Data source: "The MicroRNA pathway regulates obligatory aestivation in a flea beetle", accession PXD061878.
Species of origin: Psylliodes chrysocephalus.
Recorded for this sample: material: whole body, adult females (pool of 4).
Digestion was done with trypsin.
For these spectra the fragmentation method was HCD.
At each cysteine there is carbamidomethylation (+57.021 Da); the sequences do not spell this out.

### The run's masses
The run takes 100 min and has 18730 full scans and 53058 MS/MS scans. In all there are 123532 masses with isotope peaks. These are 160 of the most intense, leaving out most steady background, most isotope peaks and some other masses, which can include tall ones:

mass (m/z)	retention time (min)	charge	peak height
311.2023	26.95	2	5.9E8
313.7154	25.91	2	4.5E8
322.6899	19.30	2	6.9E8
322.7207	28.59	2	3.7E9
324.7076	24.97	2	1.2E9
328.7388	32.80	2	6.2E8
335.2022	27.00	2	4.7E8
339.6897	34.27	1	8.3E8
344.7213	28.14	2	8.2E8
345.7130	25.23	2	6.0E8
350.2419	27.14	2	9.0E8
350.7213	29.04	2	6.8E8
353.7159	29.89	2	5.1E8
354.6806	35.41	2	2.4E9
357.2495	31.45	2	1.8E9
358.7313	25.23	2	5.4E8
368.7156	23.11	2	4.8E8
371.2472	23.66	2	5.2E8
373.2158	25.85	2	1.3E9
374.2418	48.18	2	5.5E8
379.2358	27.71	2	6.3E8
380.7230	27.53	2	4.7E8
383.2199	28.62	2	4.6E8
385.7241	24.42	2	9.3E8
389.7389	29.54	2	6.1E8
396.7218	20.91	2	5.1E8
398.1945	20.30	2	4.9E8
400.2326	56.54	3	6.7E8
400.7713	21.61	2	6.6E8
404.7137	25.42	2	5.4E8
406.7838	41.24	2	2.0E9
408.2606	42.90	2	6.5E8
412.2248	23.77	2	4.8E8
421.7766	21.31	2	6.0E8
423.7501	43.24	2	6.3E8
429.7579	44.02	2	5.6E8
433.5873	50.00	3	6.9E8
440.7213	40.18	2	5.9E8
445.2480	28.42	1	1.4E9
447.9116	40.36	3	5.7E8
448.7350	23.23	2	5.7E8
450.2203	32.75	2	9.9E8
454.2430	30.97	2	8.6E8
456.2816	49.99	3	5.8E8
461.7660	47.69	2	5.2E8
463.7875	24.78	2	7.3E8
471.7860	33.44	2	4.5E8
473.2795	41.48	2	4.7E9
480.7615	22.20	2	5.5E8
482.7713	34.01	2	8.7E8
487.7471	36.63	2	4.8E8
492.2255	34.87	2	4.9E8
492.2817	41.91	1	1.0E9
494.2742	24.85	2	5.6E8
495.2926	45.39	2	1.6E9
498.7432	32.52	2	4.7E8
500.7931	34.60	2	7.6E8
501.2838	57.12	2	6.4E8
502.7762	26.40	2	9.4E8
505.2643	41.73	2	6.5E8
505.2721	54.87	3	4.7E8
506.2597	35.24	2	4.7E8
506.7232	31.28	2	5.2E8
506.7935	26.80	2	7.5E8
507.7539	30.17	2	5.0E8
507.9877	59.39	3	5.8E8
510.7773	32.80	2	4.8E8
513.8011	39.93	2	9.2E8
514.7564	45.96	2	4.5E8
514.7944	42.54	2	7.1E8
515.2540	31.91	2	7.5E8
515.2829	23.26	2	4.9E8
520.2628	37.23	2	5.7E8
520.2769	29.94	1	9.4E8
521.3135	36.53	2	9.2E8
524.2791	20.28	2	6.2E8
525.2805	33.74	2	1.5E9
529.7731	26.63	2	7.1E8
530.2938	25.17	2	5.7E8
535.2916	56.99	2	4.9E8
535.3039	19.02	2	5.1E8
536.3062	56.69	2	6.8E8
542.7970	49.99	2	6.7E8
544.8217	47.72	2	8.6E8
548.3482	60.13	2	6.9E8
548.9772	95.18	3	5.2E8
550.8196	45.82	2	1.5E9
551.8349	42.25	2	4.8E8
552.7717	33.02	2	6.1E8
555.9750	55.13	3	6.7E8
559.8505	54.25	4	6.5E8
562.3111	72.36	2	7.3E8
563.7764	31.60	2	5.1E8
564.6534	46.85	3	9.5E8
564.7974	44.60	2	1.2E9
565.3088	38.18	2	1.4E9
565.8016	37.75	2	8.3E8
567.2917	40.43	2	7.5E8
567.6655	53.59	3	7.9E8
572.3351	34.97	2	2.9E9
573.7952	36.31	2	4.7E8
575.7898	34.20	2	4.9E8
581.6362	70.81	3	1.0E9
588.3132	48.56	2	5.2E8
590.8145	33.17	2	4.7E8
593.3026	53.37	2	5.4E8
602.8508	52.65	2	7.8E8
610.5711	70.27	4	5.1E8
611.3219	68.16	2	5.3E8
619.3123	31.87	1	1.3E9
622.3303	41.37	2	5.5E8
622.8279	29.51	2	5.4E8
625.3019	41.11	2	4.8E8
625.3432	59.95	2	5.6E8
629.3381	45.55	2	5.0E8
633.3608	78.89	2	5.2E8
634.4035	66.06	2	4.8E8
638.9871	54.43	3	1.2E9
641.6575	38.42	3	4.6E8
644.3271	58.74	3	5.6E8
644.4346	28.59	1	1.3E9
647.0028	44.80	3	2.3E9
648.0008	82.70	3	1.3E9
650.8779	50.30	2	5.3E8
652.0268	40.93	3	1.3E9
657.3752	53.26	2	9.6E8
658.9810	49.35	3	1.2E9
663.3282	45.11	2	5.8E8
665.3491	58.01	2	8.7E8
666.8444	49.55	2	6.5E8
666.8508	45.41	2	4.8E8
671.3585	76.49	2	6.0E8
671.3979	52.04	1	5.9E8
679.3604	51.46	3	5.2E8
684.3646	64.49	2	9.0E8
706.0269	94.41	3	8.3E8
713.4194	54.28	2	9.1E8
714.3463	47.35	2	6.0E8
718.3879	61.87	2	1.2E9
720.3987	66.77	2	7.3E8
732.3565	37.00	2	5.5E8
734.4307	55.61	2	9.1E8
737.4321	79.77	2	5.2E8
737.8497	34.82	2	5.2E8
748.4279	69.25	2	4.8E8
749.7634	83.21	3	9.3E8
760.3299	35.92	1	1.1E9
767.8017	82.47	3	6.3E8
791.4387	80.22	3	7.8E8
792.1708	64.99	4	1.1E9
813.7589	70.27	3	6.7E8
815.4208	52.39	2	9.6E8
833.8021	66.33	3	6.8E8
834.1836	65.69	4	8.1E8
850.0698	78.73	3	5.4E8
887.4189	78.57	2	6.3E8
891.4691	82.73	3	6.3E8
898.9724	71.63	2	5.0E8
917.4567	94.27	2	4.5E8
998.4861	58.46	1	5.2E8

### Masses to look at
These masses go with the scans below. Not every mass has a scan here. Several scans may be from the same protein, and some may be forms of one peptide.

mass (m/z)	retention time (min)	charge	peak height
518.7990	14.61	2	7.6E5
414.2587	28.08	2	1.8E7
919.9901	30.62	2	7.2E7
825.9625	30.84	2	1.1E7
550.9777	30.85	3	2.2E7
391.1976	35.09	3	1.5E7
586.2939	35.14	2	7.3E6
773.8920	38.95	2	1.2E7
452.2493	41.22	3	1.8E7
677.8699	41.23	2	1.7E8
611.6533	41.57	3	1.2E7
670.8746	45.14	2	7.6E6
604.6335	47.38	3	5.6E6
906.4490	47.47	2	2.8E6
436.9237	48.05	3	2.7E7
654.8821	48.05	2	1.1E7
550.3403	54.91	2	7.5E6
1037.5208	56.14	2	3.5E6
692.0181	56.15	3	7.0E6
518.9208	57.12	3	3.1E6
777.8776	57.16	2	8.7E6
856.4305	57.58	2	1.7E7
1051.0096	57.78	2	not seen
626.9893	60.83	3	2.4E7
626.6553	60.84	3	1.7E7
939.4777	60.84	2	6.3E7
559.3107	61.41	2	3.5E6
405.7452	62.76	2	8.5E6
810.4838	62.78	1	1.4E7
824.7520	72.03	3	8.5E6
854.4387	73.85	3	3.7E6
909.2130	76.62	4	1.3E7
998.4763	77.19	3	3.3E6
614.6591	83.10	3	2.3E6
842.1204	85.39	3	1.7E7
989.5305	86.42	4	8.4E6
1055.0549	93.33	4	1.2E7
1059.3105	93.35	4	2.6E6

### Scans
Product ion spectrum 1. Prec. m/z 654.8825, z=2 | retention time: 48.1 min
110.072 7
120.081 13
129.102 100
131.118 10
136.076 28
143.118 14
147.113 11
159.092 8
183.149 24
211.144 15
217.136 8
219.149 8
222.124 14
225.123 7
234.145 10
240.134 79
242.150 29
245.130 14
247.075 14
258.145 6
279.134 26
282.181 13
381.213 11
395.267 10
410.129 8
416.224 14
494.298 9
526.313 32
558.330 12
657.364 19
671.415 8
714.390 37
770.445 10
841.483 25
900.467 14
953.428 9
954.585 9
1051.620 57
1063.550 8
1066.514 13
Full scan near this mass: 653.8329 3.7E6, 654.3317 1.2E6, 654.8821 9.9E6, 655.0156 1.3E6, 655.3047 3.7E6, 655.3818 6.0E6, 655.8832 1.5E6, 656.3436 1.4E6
Annotated peaks: 147.113 y1 +K; 234.145 y2 +S; 381.213 y3 +F; 494.298 y4 +I; 657.364 y5 +Y; 770.445 y6 +L; 841.483 y7 +A; 1051.620 y9 +PL; 526.313 y9(2+); 258.145 b2 +EK; 129.102 y1-H2O; 240.134 b2-H2O; 183.149 int(PL-CO); 211.144 int(PL); 282.181 int(PLA); 395.267 int(PLAL); 558.330 int(PLALY); 671.415 int(PLALYI); 120.081 immonium F; 136.076 immonium Y
Possible identities:
* EKPLALYIFSK (99%)

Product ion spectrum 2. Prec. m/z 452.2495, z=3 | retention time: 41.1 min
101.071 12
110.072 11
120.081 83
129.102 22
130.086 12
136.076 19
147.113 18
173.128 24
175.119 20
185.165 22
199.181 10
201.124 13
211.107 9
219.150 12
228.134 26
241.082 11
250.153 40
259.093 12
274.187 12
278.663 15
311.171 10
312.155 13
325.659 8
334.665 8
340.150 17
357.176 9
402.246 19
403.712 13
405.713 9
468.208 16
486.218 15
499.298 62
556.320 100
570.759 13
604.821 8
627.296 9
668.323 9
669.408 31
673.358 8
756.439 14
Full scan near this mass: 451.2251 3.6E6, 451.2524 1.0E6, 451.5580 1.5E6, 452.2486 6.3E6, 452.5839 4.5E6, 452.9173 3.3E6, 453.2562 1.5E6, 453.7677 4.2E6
Annotated peaks: 175.119 y1 +R; 274.187 y2 +V; 402.246 y3 +Q; 499.298 y4 +P; 250.153 y4(2+); 556.320 y5 +G; 278.663 y5(2+); 669.408 y6 +L; 756.439 y7 +S; 259.093 b2 +EE; 486.218 b4 +VQ; 241.082 b2-H2O; 340.150 b3-H2O; 468.208 b4-H2O; 668.323 b6-H2O; 173.128 int(LS-CO); 201.124 int(LS); 228.134 int(VQ); 357.176 int(EVQ); 101.071 immonium Q
Possible identities:
* EEVQLSLGPQVR (99%)

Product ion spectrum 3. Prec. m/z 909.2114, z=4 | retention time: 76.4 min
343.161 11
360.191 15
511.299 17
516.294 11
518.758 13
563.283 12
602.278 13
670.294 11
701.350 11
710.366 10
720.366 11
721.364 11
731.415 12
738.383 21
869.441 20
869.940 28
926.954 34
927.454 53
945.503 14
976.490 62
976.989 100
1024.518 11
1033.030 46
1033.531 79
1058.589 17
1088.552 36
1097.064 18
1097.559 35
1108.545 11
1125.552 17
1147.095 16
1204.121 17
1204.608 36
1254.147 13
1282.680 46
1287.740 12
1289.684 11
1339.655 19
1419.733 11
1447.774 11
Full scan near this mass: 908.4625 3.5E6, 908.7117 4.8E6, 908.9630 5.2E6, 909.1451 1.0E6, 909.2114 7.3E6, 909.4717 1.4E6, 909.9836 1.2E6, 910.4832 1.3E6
Annotated peaks: 511.299 y5; 1282.680 y12; 1419.733 y13 +H; 869.441 y16(2+) +NGF; 926.954 y17(2+) +D; 976.490 y18(2+) +V; 1033.030 y19(2+) +L; 1097.064 y20(2+) +Q; 738.383 b6; 1125.552 b11; 1339.655 b13 +VD; 1024.518 y19-NH3(2+); 1088.552 y20-NH3(2+); 360.191 b3-H2O; 720.366 b6-H2O; 1097.559 a11; 343.161 int(DVQ); 721.364 b6-H2O M+1; 869.940 y16(2+) M+1; 927.454 y17(2+) M+1; 976.989 y18(2+) M+1; 1033.531 y19(2+) M+1
Possible identities:
* YTLFNVGTSAAVDVQLVDNGFHPEAFEVVGGHLK at M+3 (50%)
* YTLFNVGTSAAVDVQ[Deamidated]LVDNGFHPEAFEVVGGHLK at M+2 (30%)
* YTLFNVGTSAAVDVQLVDN[Deamidated]GFHPEAFEVVGGHLK at M+2 (10%)

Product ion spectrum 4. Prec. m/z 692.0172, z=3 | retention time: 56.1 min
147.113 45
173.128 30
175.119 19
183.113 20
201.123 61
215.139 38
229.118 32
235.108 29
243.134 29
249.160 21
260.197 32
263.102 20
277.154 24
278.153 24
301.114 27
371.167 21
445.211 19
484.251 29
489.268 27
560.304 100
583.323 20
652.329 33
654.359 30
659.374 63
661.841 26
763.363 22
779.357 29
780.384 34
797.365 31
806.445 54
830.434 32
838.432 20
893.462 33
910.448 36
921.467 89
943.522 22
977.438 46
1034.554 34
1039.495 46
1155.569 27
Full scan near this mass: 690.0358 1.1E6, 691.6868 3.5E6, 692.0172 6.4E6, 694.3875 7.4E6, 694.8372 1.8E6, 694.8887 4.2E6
Annotated peaks: 147.113 y1 +K; 260.197 y2 +I; 489.268 y4 +ND; 560.304 y5 +A; 659.374 y6 +V; 806.445 y7 +F; 921.467 y8 +D; 1034.554 y9 +I; 797.365 b7; 910.448 b8 +L; 1039.495 b9 +E; 779.357 b7-H2O; 201.123 int(ID-CO); 215.139 int(TL); 229.118 int(ID); 235.108 int(DF-CO); 243.134 int(LE); 263.102 int(DF); 301.114 int(AND)
Possible identities:
* SKTESYTLEIDFVANDIK at M+1 (99%)

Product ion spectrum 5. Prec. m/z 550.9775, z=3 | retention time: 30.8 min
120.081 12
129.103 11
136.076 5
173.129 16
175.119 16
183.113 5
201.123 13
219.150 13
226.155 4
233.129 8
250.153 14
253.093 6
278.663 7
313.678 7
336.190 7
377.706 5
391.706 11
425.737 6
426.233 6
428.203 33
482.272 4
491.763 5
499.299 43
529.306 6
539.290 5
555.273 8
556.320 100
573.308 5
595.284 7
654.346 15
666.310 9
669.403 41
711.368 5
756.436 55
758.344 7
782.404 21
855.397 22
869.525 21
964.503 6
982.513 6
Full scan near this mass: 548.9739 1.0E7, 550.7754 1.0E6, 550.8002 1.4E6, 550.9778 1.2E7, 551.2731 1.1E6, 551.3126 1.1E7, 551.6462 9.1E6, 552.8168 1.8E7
Relative to scan 2, this peptide measures about 296.18 Da heavier. Recurring here: scan 2's y1, y4, y4(2+), y5, y5(2+), y6 and y7. Moved by the same mass: that scan's b2 to 555.273 (b5 here), b4 to 782.404 (b7 here).
Annotated peaks: 175.119 y1 +R; 499.299 y4 +PQV; 250.153 y4(2+); 556.320 y5 +G; 278.663 y5(2+); 669.403 y6 +L; 756.436 y7 +S; 869.525 y8 +L; 426.233 b4; 555.273 b5 +E; 654.346 b6 +V; 782.404 b7 +Q; 391.706 b7(2+); 982.513 b9 +LS; 491.763 b9(2+); 482.272 y4-NH3; 539.290 y5-NH3; 964.503 b9-H2O; 173.129 int(LS-CO); 183.113 int(LS-H2O); 201.123 int(LS); 226.155 int(PK); 711.368 int(PKEEVQ)
Possible identities:
* APKEEVQLSLGPQVR (99%)

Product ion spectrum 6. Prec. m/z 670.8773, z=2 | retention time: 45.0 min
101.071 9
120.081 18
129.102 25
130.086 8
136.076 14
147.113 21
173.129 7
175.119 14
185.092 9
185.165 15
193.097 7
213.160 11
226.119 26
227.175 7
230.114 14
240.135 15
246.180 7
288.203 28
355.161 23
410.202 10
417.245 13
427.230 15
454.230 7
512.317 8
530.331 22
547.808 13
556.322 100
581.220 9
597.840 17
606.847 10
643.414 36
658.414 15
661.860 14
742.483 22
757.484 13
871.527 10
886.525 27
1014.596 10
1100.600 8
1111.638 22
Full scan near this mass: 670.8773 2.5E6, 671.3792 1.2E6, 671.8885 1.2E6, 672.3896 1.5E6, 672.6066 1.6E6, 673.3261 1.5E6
Annotated peaks: 147.113 y1 +K; 246.180 y2 +V; 658.414 y6; 757.484 y7 +V; 886.525 y8 +E; 1111.638 y10 +PQ; 556.322 y10(2+); 606.847 y11(2+) +T; 230.114 b3 +GAT; 129.102 y1-H2O; 130.086 y1-NH3; 547.808 y10-NH3(2+); 597.840 y11-H2O(2+); 101.071 a2; 185.165 int(LV-CO); 213.160 int(LV); 226.119 int(PQ); 355.161 int(PQE); 454.230 int(PQEV)
Possible identities:
* GATPQEVAVELVK (99%)

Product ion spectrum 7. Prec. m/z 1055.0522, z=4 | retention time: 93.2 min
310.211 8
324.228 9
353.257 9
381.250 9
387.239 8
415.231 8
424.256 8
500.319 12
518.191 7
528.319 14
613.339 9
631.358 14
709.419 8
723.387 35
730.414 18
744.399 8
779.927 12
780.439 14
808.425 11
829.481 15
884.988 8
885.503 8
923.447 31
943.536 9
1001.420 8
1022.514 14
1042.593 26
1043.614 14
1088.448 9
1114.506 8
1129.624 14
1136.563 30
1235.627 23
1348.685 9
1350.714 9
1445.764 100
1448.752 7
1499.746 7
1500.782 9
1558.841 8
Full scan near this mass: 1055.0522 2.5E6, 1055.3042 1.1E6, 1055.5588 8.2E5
Annotated peaks: 808.425 y7; 923.447 y8 +D; 1022.514 y9 +V; 1136.563 y10 +N; 1235.627 y11 +V; 1445.764 y13 +PI; 723.387 y13(2+); 1558.841 y14 +L; 779.927 y14(2+); 884.988 y16(2+) +PI; 730.414 b7; 829.481 b8 +V; 943.536 b9 +N; 1042.593 b10 +V; 1129.624 b11 +S; 613.339 b6-H2O; 310.211 int(PIV); 324.228 int(PIL); 381.250 int(GPIL); 415.231 int(IFGP); 424.256 int(PIVN); 518.191 int(MQEE)
Possible identities:
* YVAPTVVVNVSPTDGIMQEEIFGPILPIVNVDNAYEAIK at M+2 (75%)
* YVAPTVVVNVSPTDGIMQ[Deamidated]EEIFGPILPIVNVDNAYEAIK at M+1 (15%)

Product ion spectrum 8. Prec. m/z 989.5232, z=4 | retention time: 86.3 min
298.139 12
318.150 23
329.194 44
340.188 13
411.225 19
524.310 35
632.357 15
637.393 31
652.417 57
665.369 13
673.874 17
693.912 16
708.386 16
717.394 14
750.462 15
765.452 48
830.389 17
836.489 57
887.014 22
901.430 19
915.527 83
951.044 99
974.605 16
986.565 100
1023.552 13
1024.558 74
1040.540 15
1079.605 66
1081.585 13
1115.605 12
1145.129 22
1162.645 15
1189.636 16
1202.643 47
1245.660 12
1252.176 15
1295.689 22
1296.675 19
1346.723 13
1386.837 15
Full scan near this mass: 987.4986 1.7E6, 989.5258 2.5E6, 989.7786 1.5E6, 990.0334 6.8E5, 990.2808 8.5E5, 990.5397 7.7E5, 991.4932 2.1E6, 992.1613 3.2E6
Annotated peaks: 329.194 y3 +PGR; 652.417 y6 +PLL; 1386.837 y13; 693.912 y13(2+); 750.462 y14(2+) +L; 887.014 y16(2+) +CI; 915.527 y17(2+) +G; 951.044 y18(2+) +A; 986.565 y19(2+) +A; 1079.605 y20(2+) +W; 1145.129 y21(2+) +M; 1202.643 y22(2+) +D; 1252.176 y23(2+) +V; 1295.689 y24(2+) +S; 298.139 b3 +APE; 411.225 b4 +L; 524.310 b5 +L; 637.393 b6 +L; 765.452 b7 +Q; 836.489 b8 +A; 1162.645 b11 +PTQ; 1346.723 b13-H2O; 340.188 int(PEL)
Possible identities:
* APELLLQAPTQTTSVDMWAAGCILGELLGHKPLLPGR at M+1 (70%)
* APELLLQAPTQ[Deamidated]TTSVDMWAAGCILGELLGHKPLLPGR (20%)

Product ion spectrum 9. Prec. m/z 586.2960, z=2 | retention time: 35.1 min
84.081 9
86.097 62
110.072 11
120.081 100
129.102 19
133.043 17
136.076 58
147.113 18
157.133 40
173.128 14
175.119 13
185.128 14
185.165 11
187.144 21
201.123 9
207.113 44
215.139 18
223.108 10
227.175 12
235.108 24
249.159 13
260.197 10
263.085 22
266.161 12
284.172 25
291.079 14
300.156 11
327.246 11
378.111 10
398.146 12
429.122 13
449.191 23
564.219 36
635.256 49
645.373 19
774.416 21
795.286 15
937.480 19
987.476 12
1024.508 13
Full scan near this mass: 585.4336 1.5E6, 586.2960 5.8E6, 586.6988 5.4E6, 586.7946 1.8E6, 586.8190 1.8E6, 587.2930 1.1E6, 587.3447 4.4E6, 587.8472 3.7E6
Annotated peaks: 147.113 y1 +K; 284.172 y2 +H; 645.373 y5 +TFI; 774.416 y6 +E; 937.480 y7 +Y; 1024.508 y8 +S; 235.108 b2 +FS; 129.102 y1-H2O; 266.161 y2-H2O; 207.113 a2; 84.081 immonium K-NH3; 86.097 immonium L/I; 110.072 immonium H; 120.081 immonium F; 136.076 immonium Y
Possible identities:
* FSYETFIHK (90%)

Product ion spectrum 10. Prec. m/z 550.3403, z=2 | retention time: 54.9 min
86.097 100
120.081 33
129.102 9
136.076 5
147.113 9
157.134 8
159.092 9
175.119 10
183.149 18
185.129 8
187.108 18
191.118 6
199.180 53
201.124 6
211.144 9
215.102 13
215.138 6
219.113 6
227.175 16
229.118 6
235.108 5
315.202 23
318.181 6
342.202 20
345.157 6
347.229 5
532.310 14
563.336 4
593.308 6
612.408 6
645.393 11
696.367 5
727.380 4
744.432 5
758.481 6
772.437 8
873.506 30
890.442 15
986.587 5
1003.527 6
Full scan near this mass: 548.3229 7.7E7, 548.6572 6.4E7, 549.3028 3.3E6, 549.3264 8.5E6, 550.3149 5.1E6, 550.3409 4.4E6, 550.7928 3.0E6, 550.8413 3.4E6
Annotated peaks: 147.113 y1 +K; 347.229 y3 +SL; 532.310 y5 +GQ; 645.393 y6 +L; 758.481 y7 +I; 873.506 y8 +D; 986.587 y9 +I; 227.175 b2 +II; 342.202 b3 +D; 129.102 y1-H2O; 199.180 a2; 201.124 int(SL); 229.118 int(ID); 86.097 immonium L/I
Possible identities:
* IIDILGQSLK (99%)

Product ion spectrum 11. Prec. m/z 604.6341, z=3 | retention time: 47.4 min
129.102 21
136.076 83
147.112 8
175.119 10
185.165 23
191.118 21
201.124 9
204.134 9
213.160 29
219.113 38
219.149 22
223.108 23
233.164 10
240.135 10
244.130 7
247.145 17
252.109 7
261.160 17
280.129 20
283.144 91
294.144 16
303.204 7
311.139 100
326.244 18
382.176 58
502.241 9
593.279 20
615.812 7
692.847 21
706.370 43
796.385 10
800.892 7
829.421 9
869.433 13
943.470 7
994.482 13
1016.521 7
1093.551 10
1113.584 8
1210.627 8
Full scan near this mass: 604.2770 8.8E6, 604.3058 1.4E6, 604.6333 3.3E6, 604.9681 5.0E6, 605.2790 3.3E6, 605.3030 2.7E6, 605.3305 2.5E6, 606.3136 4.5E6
Annotated peaks: 147.112 y1 +K; 204.134 y2 +G; 303.204 y3 +V; 706.370 y8; 869.433 y9 +Y; 796.385 b6; 129.102 y1-H2O; 240.135 b2-H2O; 252.109 b4-NH3(2+); 136.076 immonium Y
Possible identities:
* EKFDYIFYTGSSAVGK (90%)

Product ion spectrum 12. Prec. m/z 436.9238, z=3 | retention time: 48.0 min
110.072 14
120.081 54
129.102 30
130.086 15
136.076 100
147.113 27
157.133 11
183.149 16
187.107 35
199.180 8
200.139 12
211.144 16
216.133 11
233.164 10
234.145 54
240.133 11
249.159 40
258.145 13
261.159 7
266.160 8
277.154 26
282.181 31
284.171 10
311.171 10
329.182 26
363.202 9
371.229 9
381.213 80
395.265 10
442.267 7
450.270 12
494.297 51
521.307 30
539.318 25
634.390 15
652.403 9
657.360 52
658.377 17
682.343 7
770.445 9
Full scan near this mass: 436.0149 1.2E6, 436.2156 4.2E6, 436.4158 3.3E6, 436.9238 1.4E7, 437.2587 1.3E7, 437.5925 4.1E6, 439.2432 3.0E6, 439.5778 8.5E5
Same neutral mass as scan 1, at another charge and at about the same time. Shared peaks include that scan's b2, y1, y2, y3, y4, y5 and y6.
Annotated peaks: 147.113 y1 +K; 234.145 y2 +S; 381.213 y3 +F; 494.297 y4 +I; 657.360 y5 +Y; 329.182 y5(2+); 770.445 y6 +L; 258.145 b2 +EK; 539.318 b5 +PLA; 652.403 b6 +L; 129.102 y1-H2O; 130.086 y1-NH3; 216.133 y2-H2O; 363.202 y3-H2O; 240.133 b2-H2O; 450.270 b4-H2O; 521.307 b5-H2O; 261.159 b5-H2O(2+); 634.390 b6-H2O; 183.149 int(PL-CO); 211.144 int(PL); 249.159 int(LY-CO); 277.154 int(LY); 282.181 int(PLA); 395.265 int(PLAL); 120.081 immonium F; 136.076 immonium Y
Possible identities:
* EKPLALYIFSK (99%)

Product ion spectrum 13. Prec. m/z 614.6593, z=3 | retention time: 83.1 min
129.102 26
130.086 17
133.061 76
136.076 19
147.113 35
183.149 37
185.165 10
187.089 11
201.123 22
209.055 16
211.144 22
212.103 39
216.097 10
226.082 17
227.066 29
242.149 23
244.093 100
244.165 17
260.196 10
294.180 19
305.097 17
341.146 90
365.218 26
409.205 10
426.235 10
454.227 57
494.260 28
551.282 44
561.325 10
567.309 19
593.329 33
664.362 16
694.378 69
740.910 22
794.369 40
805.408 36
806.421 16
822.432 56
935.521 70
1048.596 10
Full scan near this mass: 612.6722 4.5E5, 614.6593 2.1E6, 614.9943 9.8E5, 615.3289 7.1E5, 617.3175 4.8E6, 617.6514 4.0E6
Annotated peaks: 147.113 y1 +K; 294.180 y2 +F; 365.218 y3 +A; 494.260 y4 +E; 593.329 y5 +V; 694.378 y6 +T; 822.432 y7 +Q; 935.521 y8 +L; 1048.596 y9 +I; 244.093 b2 +DQ; 341.146 b3 +P; 454.227 b4 +L; 551.282 b5 +P; 794.369 b7 +NE; 129.102 y1-H2O; 130.086 y1-NH3; 805.408 y7-NH3; 226.082 b2-H2O; 227.066 b2-NH3; 216.097 a2; 426.235 a4; 183.149 int(PL-CO); 201.123 int(TV); 211.144 int(PL); 212.103 int(PN); 242.149 int(LQ); 664.362 int(PLPNEI)
Possible identities:
* DQPLPNEILQTVEAFK (99%)

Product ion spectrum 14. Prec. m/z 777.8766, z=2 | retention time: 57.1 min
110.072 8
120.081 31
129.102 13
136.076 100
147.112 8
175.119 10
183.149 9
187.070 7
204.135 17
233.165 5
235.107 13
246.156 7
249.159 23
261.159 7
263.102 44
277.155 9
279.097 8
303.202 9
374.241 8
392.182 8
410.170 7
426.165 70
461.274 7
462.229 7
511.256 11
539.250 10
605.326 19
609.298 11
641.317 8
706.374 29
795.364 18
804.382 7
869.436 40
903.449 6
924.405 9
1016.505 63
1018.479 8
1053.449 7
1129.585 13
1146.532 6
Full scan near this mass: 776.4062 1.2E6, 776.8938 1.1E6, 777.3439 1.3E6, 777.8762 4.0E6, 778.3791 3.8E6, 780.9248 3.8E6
Against scan 11, the neutral mass is about 257.14 Da lighter. Recurring here: that scan's y1, y2, y3, y8 and y9. Shifted by that mass: scan 11's b6 to 539.250 (b4 here).
Annotated peaks: 147.112 y1 +K; 204.135 y2 +G; 303.202 y3 +V; 374.241 y4 +A; 461.274 y5 +S; 605.326 y7 +GS; 706.374 y8 +T; 869.436 y9 +Y; 1016.505 y10 +F; 1129.585 y11 +I; 263.102 b2 +FD; 426.165 b3 +Y; 539.250 b4 +I; 129.102 y1-H2O; 235.107 a2; 511.256 a4; 233.165 int(IF-CO); 249.159 int(YI-CO); 261.159 int(IF); 277.155 int(YI); 279.097 int(DY); 392.182 int(DYI); 120.081 immonium F; 136.076 immonium Y
Possible identities:
* FDYIFYTGSSAVGK (99%)

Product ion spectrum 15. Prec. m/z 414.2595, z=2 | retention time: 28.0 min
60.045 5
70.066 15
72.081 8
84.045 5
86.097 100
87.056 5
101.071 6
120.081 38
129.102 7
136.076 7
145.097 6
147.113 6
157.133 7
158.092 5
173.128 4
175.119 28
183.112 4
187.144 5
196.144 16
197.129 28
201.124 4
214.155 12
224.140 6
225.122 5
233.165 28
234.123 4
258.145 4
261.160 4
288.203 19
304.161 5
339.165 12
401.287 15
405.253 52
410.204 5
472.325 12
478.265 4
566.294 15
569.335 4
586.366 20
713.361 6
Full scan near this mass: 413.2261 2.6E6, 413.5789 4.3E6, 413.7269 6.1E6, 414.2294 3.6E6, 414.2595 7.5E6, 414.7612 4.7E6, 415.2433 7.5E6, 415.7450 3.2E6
Annotated peaks: 175.119 y1 +R; 288.203 y2 +L; 401.287 y3 +L; 472.325 y4 +A; 586.366 y5 +N; 158.092 y1-NH3; 224.140 b2-H2O; 225.122 b2-NH3; 339.165 b3-NH3; 410.204 b4-NH3; 101.071 a1; 214.155 a2; 405.253 parent-H2O(2+); 84.045 immonium Q-NH3; 86.097 immonium L/I; 87.056 immonium N
Possible identities:
* QLNALLR (99%)

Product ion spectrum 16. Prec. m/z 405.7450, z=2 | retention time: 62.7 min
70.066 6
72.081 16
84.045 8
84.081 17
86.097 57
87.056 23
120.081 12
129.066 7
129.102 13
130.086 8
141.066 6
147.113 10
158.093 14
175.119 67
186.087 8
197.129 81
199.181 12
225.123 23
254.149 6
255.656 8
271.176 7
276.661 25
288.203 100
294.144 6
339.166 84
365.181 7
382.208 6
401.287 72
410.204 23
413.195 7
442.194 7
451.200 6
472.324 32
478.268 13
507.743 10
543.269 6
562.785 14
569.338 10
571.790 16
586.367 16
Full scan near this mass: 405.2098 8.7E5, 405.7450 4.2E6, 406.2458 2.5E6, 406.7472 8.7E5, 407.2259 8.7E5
Relative to scan 15, the neutral mass is about 17.03 Da lighter. The peaks in common include that scan's y1, y2, y3, y4 and y5.
Annotated peaks: 175.119 y1 +R; 288.203 y2 +L; 401.287 y3 +L; 472.324 y4 +A; 586.367 y5 +N; 225.123 b2 +[Gln->pyro-Glu]-QL; 339.166 b3 +N; 410.204 b4 +A; 158.093 y1-NH3; 271.176 y2-NH3; 569.338 y5-NH3; 84.045 a1; 197.129 a2; 382.208 a4; 186.087 int(NA); 86.097 immonium L/I; 87.056 immonium N
Possible identities:
* [Gln->pyro-Glu]-QLNALLR (99%)

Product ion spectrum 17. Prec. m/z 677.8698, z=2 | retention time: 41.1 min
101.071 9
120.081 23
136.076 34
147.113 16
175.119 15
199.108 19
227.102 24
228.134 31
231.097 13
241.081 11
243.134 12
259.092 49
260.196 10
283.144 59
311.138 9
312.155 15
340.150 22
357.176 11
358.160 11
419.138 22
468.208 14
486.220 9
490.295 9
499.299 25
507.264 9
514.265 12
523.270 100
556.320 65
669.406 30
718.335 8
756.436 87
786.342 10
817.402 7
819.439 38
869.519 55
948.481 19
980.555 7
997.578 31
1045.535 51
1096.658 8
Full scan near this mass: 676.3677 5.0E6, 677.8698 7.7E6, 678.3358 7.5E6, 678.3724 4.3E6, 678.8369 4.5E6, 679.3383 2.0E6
The same neutral mass as scan 2, at another charge and at about the same time. Recurring here: that scan's b2, b4, y1, y4, y5, y6 and y7.
Annotated peaks: 175.119 y1 +R; 499.299 y4 +PQV; 556.320 y5 +G; 669.406 y6 +L; 756.436 y7 +S; 869.519 y8 +L; 997.578 y9 +Q; 259.092 b2 +EE; 358.160 b3 +V; 486.220 b4 +Q; 980.555 y9-NH3; 241.081 b2-H2O; 340.150 b3-H2O; 468.208 b4-H2O; 231.097 a2; 228.134 int(VQ); 357.176 int(EVQ); 101.071 immonium Q
Possible identities:
* EEVQLSLGPQVR (99%)

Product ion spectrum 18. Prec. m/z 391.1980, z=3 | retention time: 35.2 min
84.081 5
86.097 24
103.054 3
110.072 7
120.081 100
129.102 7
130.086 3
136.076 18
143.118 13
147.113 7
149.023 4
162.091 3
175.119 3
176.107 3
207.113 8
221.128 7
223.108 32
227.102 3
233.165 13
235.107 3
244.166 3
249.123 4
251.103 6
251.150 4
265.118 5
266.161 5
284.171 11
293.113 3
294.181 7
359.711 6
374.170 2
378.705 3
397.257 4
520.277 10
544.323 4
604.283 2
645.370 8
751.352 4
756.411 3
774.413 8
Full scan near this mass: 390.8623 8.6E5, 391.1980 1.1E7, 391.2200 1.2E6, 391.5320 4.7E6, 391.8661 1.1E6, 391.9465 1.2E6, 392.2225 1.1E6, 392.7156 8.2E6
Same neutral mass as scan 9, in a different charge state and at about the same time. The peaks in common include scan 9's b2, y1, y2, y5 and y6.
Annotated peaks: 147.113 y1 +K; 284.171 y2 +H; 397.257 y3 +I; 544.323 y4 +F; 645.370 y5 +T; 774.413 y6 +E; 235.107 b2 +FS; 129.102 y1-H2O; 130.086 y1-NH3; 266.161 y2-H2O; 378.705 y6-H2O(2+); 207.113 a2; 221.128 int(TF-CO); 223.108 int(SY-CO); 249.123 int(TF); 251.103 int(SY); 251.150 int(IH); 265.118 int(YE-CO); 293.113 int(YE); 84.081 immonium K-NH3; 86.097 immonium L/I; 110.072 immonium H; 120.081 immonium F; 136.076 immonium Y
Possible identities:
* FSYETFIHK (99%)

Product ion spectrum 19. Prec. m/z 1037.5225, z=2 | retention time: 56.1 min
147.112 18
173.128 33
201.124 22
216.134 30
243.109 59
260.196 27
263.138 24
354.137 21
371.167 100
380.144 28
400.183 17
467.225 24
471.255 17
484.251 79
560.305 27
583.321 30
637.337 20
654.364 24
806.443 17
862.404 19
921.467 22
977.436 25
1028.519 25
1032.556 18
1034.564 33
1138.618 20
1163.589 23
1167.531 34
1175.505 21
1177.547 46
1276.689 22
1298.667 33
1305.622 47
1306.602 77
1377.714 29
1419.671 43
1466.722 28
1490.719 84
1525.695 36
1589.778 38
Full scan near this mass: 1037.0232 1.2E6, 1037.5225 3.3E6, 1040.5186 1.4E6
Annotated peaks: 147.112 y1 +K; 260.196 y2 +I; 560.305 y5 +AND; 806.443 y7 +FV; 921.467 y8 +D; 1034.564 y9 +I; 1163.589 y10 +E; 1276.689 y11 +L; 1377.714 y12 +T; 216.134 b2 +SK; 471.255 y4-H2O; 1028.519 parent-NH3(2+); 380.144 int(ESY); 400.183 int(VAND)
Possible identities:
* SKTESYTLEIDFVANDIK at M+1 (99%)
Further peaks fit a co-eluting peptide: NQQLVAIESLDENNNIMK (2+, m/z 1037.02): 243.109 b2; 371.167 b3; 484.251 b4; 583.321 b5; 862.404 y7; 977.436 y8; 1177.547 y10; 1306.602 y11; 1419.671 y12; 1490.719 y13; 1589.778 y14

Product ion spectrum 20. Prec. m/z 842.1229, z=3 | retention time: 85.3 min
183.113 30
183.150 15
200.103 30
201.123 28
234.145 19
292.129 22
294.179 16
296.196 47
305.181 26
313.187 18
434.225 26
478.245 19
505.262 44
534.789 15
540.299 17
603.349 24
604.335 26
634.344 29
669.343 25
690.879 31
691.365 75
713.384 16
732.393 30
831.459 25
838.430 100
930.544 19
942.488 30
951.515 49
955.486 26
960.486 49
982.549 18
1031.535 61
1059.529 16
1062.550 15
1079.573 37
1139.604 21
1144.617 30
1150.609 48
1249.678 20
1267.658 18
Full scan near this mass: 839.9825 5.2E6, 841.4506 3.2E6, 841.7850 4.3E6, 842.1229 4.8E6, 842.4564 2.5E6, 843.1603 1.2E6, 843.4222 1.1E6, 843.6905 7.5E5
Annotated peaks: 603.349 y5; 732.393 y6 +E; 831.459 y7 +V; 960.486 y8 +E; 1031.535 y9 +A; 1144.617 y10 +L; 713.384 b6; 955.486 b8 +NQ; 478.245 b8(2+); 534.789 b9(2+) +L; 1139.604 b10 +A; 1267.658 b11 +Q; 634.344 b11(2+); 690.879 b12(2+) +L; 942.488 y8-H2O; 1249.678 b11-H2O; 313.187 int(QLA)
Possible identities:
* KVEQDINQLAQLLAEVESQLQK (99%)

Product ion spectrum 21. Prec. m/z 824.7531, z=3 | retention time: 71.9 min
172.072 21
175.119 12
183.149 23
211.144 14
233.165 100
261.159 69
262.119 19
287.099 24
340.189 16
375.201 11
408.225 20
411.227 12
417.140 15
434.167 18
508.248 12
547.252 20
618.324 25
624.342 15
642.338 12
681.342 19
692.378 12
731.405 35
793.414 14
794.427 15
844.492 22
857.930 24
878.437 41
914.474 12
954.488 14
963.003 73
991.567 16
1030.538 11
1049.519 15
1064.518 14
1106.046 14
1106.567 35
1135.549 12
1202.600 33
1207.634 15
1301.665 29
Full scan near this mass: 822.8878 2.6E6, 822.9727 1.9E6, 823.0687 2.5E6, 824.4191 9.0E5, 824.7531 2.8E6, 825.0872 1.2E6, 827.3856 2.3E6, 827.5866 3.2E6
Annotated peaks: 408.225 y3 +FNK; 681.342 y5 +CI; 794.427 y6 +L; 1030.538 y8 +HV; 1202.600 y10 +GD; 1301.665 y11 +V; 793.414 y14(2+) +ANV; 857.930 y15(2+) +E; 914.474 y16(2+) +I; 963.003 y17(2+) +P; 261.159 b2 +IF; 375.201 b3 +N; 547.252 b5 +GD; 1106.046 b20(2+); 642.338 y11-H2O(2+); 954.488 y17-NH3(2+); 233.165 a2; 172.072 int(NG); 183.149 int(PI-CO); 211.144 int(PI); 262.119 int(FN); 287.099 int(NGD); 340.189 int(PIE); 411.227 int(PIEA); 434.167 int(FNGD)
Possible identities:
* IFNGDPIEANVVGDHVLCIFNK at M+1 (99%)

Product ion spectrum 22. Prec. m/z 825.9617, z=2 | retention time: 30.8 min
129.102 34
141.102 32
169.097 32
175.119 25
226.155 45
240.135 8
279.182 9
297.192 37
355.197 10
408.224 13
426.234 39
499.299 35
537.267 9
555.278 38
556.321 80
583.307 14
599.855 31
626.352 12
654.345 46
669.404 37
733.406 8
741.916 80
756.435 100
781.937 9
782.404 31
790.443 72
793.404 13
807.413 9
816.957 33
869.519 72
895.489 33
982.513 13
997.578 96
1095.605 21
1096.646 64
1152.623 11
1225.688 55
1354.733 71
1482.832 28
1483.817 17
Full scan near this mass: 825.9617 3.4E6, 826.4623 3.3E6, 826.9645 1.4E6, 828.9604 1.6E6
Same neutral mass as scan 5, at another charge and at about the same time. Shared peaks include that scan's b7, b9, y1, y4, y5, y6, y7 and y8.
Annotated peaks: 175.119 y1 +R; 499.299 y4 +PQV; 556.321 y5 +G; 669.404 y6 +L; 756.435 y7 +S; 869.519 y8 +L; 997.578 y9 +Q; 1096.646 y10 +V; 1225.688 y11 +E; 1354.733 y12 +E; 1482.832 y13 +K; 741.916 y13(2+); 790.443 y14(2+) +P; 169.097 b2 +AP; 297.192 b3 +K; 426.234 b4 +E; 555.278 b5 +E; 654.345 b6 +V; 782.404 b7 +Q; 895.489 b8 +L; 982.513 b9 +S; 1095.605 b10 +L; 1152.623 b11 +G; 733.406 y13-NH3(2+); 781.937 y14-NH3(2+); 279.182 b3-H2O; 408.224 b4-H2O; 537.267 b5-H2O; 141.102 a2; 626.352 a6; 816.957 parent-H2O(2+); 226.155 int(PK); 355.197 int(PKE); 583.307 int(PKEEV)
Possible identities:
* APKEEVQLSLGPQVR (99%)

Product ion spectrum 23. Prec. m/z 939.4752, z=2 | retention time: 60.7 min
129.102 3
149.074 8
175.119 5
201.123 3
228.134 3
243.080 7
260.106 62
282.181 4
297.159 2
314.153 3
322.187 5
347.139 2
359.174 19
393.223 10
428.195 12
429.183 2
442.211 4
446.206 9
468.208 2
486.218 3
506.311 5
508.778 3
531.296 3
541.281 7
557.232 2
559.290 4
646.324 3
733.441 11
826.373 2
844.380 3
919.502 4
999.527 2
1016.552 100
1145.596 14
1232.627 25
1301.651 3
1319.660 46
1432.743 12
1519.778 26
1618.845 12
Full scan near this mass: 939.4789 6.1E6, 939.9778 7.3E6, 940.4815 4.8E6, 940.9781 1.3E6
Annotated peaks: 175.119 y1 +R; 322.187 y2 +F; 393.223 y3 +A; 506.311 y4 +I; 733.441 y7 +GGI; 919.502 y9 +GE; 1016.552 y10 +P; 508.778 y10(2+); 1145.596 y11 +E; 1232.627 y12 +S; 1319.660 y13 +S; 1432.743 y14 +L; 1519.778 y15 +S; 1618.845 y16 +V; 260.106 b2 +MQ; 359.174 b3 +V; 446.206 b4 +S; 559.290 b5 +L; 646.324 b6 +S; 999.527 y10-NH3; 1301.651 y13-H2O; 243.080 b2-NH3; 428.195 b4-H2O; 429.183 b4-NH3; 541.281 b5-H2O; 844.380 b8-H2O; 531.296 a5; 201.123 int(SL); 228.134 int(QV)
Possible identities:
* MQVSLSSEPGEGGIIAFR (99%)

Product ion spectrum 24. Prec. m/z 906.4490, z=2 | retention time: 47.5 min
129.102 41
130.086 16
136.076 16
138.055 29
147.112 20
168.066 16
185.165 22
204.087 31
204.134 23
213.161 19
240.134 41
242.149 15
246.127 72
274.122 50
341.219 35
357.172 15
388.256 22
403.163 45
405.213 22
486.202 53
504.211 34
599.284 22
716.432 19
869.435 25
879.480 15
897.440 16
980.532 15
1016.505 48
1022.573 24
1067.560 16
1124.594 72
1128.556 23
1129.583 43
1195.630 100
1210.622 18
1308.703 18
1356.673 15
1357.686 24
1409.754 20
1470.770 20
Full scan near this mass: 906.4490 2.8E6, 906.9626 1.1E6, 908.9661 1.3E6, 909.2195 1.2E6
The same neutral mass as scan 11, in a different charge state and at about the same time. Shared peaks include that scan's y1, y2 and y9.
Annotated peaks: 147.112 y1 +K; 204.134 y2 +G; 869.435 y9; 1016.505 y10 +F; 1129.583 y11 +I; 405.213 b3 +EKF; 129.102 y1-H2O; 130.086 y1-NH3; 240.134 b2-H2O; 897.440 parent-H2O(2+); 136.076 immonium Y
Possible identities:
* EKFDYIFYTGSSAVGK (90%)

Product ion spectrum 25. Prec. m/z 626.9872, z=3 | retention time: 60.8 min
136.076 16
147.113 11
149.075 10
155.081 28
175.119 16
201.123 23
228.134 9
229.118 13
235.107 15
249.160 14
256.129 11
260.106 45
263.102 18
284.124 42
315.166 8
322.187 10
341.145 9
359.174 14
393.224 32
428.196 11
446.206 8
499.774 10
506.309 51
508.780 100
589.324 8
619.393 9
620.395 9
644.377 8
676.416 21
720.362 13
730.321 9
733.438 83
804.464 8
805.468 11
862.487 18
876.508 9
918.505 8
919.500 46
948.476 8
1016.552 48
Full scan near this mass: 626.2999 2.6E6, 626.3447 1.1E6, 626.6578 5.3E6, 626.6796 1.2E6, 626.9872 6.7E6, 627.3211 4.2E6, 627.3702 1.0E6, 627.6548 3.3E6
Annotated peaks: 175.119 y1 +R; 322.187 y2 +F; 393.224 y3 +A; 506.309 y4 +I; 619.393 y5 +I; 676.416 y6 +G; 733.438 y7 +G; 919.500 y9 +GE; 1016.552 y10 +P; 508.780 y10(2+); 260.106 b2 +MQ; 359.174 b3 +V; 446.206 b4 +S; 499.774 y10-H2O(2+); 428.196 b4-H2O; 155.081 int(PG); 201.123 int(SL); 228.134 int(QV); 284.124 int(EPG); 315.166 int(QVS); 341.145 int(PGEG); 620.395 y5 M+1
Possible identities:
* MQVSLSSEPGEGGIIAFR at M+1 (99%)

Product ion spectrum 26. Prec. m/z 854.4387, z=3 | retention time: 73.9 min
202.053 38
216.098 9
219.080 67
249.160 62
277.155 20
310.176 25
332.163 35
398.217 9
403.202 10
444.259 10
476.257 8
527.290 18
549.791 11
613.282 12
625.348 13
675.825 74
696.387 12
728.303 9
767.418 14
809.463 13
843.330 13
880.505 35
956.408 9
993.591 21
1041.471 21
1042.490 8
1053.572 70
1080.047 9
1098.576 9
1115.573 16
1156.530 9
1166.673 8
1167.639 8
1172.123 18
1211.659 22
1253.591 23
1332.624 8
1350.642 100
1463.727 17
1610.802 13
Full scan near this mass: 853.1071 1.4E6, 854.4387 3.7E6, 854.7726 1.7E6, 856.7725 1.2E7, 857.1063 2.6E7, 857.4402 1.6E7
Annotated peaks: none
Possible identities: unidentified

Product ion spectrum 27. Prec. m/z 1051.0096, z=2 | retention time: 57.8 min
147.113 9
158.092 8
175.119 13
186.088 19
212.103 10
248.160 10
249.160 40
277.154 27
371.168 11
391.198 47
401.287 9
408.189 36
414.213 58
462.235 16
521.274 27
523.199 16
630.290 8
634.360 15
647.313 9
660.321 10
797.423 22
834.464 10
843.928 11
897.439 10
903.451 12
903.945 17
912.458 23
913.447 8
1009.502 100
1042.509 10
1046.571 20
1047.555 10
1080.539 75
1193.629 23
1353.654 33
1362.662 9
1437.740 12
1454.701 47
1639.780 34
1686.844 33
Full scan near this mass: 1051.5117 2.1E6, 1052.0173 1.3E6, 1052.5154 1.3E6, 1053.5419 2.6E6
Annotated peaks: 147.113 y1 +K; 248.160 y2 +T; 408.189 y3 +C; 521.274 y4 +L; 634.360 y5 +L; 797.423 y6 +Y; 912.458 y7 +D; 1009.502 y8 +P; 1080.539 y9 +A; 1193.629 y10 +I; 1353.654 y11 +C; 1454.701 y12 +T; 1639.780 y14 +GQ; 277.154 b2 +YI; 391.198 b3 +N; 462.235 b4 +A; 647.313 b6 +GQ; 630.290 b6-NH3; 249.160 a2; 158.092 int(NA-CO); 186.088 int(NA); 371.168 int(NAGQ)
Possible identities:
* YINAGQTCIAPDYLLCTK (99%)

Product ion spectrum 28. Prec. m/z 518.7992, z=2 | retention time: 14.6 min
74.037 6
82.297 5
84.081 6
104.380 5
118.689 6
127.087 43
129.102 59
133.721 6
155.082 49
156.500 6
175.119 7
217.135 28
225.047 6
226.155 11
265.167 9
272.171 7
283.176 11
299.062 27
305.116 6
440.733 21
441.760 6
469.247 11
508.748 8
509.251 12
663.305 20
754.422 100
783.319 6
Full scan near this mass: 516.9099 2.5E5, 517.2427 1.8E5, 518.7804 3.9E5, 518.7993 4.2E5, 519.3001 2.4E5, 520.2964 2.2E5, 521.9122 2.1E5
Annotated peaks: none
Possible identities: no reliable match

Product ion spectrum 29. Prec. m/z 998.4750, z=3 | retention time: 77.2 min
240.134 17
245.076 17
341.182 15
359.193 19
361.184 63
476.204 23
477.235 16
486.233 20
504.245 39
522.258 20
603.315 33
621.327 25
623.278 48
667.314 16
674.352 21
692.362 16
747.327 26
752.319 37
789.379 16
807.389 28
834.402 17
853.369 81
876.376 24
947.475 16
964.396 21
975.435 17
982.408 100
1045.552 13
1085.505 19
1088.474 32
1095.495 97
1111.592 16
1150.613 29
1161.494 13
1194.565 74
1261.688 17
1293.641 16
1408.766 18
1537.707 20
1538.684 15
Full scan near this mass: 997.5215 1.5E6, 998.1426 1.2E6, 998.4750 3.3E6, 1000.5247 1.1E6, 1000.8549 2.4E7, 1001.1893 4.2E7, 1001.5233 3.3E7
Annotated peaks: none
Possible identities: no peptide assigned

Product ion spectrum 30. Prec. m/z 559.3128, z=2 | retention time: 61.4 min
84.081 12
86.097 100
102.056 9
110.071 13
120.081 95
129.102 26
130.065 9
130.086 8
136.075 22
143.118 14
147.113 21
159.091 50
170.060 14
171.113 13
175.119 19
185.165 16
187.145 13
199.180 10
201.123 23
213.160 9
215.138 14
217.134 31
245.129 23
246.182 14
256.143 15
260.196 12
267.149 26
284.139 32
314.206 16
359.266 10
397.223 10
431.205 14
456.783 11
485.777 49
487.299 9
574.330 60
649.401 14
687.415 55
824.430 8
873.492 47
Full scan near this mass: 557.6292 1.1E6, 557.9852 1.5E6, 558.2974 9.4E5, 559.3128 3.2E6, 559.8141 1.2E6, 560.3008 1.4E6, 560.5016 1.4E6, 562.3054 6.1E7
Annotated peaks: 175.119 y1 +R; 487.299 y5; 574.330 y6 +S; 687.415 y7 +L; 873.492 y8 +W; 485.777 y9(2+) +P; 245.129 b2 +FP; 431.205 b3 +W; 217.134 a2; 143.118 int(GL-CO); 171.113 int(GL); 201.123 int(LS); 256.143 int(PW-CO); 284.139 int(PW); 397.223 int(PWL); 86.097 immonium L/I; 120.081 immonium F; 159.091 immonium W
Possible identities:
* FPWLSAAGLR (99%)

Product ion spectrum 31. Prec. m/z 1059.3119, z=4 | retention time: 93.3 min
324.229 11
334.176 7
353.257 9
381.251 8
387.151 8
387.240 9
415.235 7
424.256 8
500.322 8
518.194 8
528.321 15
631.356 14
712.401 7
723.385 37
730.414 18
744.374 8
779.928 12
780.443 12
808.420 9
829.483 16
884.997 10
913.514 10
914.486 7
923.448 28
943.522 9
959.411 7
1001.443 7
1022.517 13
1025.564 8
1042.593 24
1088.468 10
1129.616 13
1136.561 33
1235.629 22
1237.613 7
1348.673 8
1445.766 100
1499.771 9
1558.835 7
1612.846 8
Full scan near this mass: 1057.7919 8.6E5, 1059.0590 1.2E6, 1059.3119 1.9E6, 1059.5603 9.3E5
Annotated peaks: 808.420 y7; 923.448 y8 +D; 1022.517 y9 +V; 1136.561 y10 +N; 1235.629 y11 +V; 1445.766 y13 +PI; 723.385 y13(2+); 1558.835 y14 +L; 779.928 y14(2+); 884.997 y16(2+) +PI; 913.514 y17(2+) +G; 334.176 b3 +YVA; 730.414 b7; 829.483 b8 +V; 943.522 b9 +N; 1042.593 b10 +V; 1129.616 b11 +S; 1499.771 b15; 1612.846 b16 +I; 712.401 b7-H2O; 1025.564 b10-NH3; 324.229 int(PIL); 381.251 int(GPIL); 387.151 int(QEE); 415.235 int(IFGP); 424.256 int(PIVN)
Possible identities:
* YVAPTVVVNVSPTDGIM[Oxidation]QEEIFGPILPIVNVDNAYEAIK at M+3 (90%)

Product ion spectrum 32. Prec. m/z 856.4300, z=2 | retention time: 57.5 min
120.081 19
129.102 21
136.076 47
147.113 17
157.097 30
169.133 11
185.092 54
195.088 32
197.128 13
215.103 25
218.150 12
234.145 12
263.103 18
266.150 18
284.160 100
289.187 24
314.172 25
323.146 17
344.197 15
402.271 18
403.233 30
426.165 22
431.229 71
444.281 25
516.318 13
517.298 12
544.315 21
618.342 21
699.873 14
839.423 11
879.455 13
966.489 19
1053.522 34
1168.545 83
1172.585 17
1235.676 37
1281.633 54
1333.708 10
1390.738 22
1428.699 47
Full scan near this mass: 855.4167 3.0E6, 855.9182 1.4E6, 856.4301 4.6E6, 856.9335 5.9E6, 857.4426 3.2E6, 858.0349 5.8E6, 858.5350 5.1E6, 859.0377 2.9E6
Annotated peaks: 147.113 y1 +K; 218.150 y2 +A; 289.187 y3 +A; 402.271 y4 +I; 517.298 y5 +D; 879.455 y8 +TNF; 966.489 y9 +S; 1053.522 y10 +S; 1168.545 y11 +D; 1281.633 y12 +I; 1428.699 y13 +F; 185.092 b2 +SP; 284.160 b3 +V; 431.229 b4 +F; 544.315 b5 +I; 129.102 y1-H2O; 266.150 b3-H2O; 157.097 a2; 403.233 a4; 516.318 a5; 169.133 int(PV-CO); 197.128 int(PV); 263.103 int(FD); 344.197 int(PVF); 120.081 immonium F
Possible identities:
* SPVFIDSSTNFDIAAK (99%)

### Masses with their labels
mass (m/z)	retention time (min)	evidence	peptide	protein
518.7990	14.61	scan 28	no label	-
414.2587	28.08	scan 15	QLNALLR	Aldehyde dehydrogenase (A0A9P0CZM6)
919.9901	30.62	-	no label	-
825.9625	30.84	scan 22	APKEEVQLSLGPQVR	40S ribosomal protein S14 (A0A9P0CHP1)
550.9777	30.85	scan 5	APKEEVQLSLGPQVR	40S ribosomal protein S14 (A0A9P0CHP1)
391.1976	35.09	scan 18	FSYETFIHK	Aldehyde dehydrogenase (A0A9P0CZM6)
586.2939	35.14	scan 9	FSYETFIHK	Aldehyde dehydrogenase (A0A9P0CZM6)
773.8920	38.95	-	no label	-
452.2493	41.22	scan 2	EEVQLSLGPQVR	40S ribosomal protein S14 (A0A9P0CHP1)
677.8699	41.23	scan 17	EEVQLSLGPQVR	40S ribosomal protein S14 (A0A9P0CHP1)
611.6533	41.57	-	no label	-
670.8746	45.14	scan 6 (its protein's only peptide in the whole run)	GATPQEVAVELVK	Uncharacterized protein (A0A9P0CVP4) (rests on one peptide)
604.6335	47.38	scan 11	EKFDYIFYTGSSAVGK	Aldehyde dehydrogenase (A0A9P0CZM6)
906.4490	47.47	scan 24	EKFDYIFYTGSSAVGK	Aldehyde dehydrogenase (A0A9P0CZM6)
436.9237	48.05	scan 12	EKPLALYIFSK	Aldehyde dehydrogenase (A0A9P0CZM6)
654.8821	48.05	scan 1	EKPLALYIFSK	Aldehyde dehydrogenase (A0A9P0CZM6)
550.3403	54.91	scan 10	IIDILGQSLK	SET domain-containing protein (A0A9P0CRW8)
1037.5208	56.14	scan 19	SKTESYTLEIDFVANDIK at M+1	Aldehyde dehydrogenase (A0A9P0CZM6)
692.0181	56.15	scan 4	SKTESYTLEIDFVANDIK at M+1	Aldehyde dehydrogenase (A0A9P0CZM6)
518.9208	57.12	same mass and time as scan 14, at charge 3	FDYIFYTGSSAVGK	Aldehyde dehydrogenase (A0A9P0CZM6)
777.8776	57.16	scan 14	FDYIFYTGSSAVGK	Aldehyde dehydrogenase (A0A9P0CZM6)
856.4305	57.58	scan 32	SPVFIDSSTNFDIAAK	Aldehyde dehydrogenase (A0A9P0CZM6)
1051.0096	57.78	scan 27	YINAGQTCIAPDYLLCTK	Aldehyde dehydrogenase (A0A9P0CZM6)
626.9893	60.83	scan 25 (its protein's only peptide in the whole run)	MQVSLSSEPGEGGIIAFR at M+1	Translocon-associated protein subunit beta (A0A9P0G7V7) (rests on one peptide)
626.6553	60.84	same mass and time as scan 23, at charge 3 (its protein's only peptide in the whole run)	MQVSLSSEPGEGGIIAFR	Translocon-associated protein subunit beta (A0A9P0G7V7) (rests on one peptide)
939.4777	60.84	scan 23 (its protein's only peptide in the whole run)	MQVSLSSEPGEGGIIAFR	Translocon-associated protein subunit beta (A0A9P0G7V7) (rests on one peptide)
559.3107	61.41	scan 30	FPWLSAAGLR	Cyclin-dependent kinase 10 (A0A9P0D3G2)
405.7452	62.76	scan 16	[Gln->pyro-Glu]-QLNALLR	Aldehyde dehydrogenase (A0A9P0CZM6)
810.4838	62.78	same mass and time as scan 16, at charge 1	[Gln->pyro-Glu]-QLNALLR	Aldehyde dehydrogenase (A0A9P0CZM6)
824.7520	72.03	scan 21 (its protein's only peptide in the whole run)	IFNGDPIEANVVGDHVLCIFNK at M+1	Uncharacterized protein (A0A9P0CVP4) (rests on one peptide)
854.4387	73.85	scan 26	no label	-
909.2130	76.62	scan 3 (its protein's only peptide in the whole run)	YTLFNVGTSAAVDVQLVDNGFHPEAFEVVGGHLK at M+3 (uncertain)	Translocon-associated protein subunit beta (A0A9P0G7V7) (rests on one peptide)
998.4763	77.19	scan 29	no label	-
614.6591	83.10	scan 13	DQPLPNEILQTVEAFK	Nucleoporin p58/p45 (A0A9P0D8Z7)
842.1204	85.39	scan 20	KVEQDINQLAQLLAEVESQLQK	Nucleoporin p58/p45 (A0A9P0D8Z7)
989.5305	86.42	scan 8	APELLLQAPTQTTSVDMWAAGCILGELLGHKPLLPGR at M+1 (uncertain)	Cyclin-dependent kinase 10 (A0A9P0D3G2)
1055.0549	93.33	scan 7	YVAPTVVVNVSPTDGIMQEEIFGPILPIVNVDNAYEAIK at M+2 (uncertain)	Aldehyde dehydrogenase (A0A9P0CZM6)
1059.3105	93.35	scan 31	YVAPTVVVNVSPTDGIM[Oxidation]QEEIFGPILPIVNVDNAYEAIK at M+3	Aldehyde dehydrogenase (A0A9P0CZM6)

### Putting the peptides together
- Scans 1, 4, 7, 9, 11, 12, 14, 15, 16, 18, 19, 24, 27, 31 and 32: 9 peptides of Aldehyde dehydrogenase (PSYICH_LOCUS11293, A0A9P0CZM6). These scans cover residues 31-37, 57-74, 181-196, 217-232, 239-256, 317-355, 361-371 and 419-427 of its 494 residues.
- Scans 2, 5, 17 and 22: 2 peptides of 40S ribosomal protein S14 (PSYICH_LOCUS3002, A0A9P0CHP1). These scans cover residues 8-22 of its 151 residues.
- Scans 3, 23 and 25: 2 peptides of Translocon-associated protein subunit beta (PSYICH_LOCUS4429, A0A9P0G7V7). These scans cover residues 49-82 and 127-144 of its 192 residues.
- Scans 6 and 21: 2 peptides of Uncharacterized protein (PSYICH_LOCUS10657, A0A9P0CVP4). These scans cover residues 60-81 and 122-134 of its 150 residues.
- Scans 8 and 30: 2 peptides of Cyclin-dependent kinase 10 (PSYICH_LOCUS10257, A0A9P0D3G2). These scans cover residues 225-261 and 308-317 of its 402 residues.
- Scans 13 and 20: 2 peptides of Nucleoporin p58/p45 (PSYICH_LOCUS12075, A0A9P0D8Z7). These scans cover residues 333-348 and 371-392 of its 630 residues.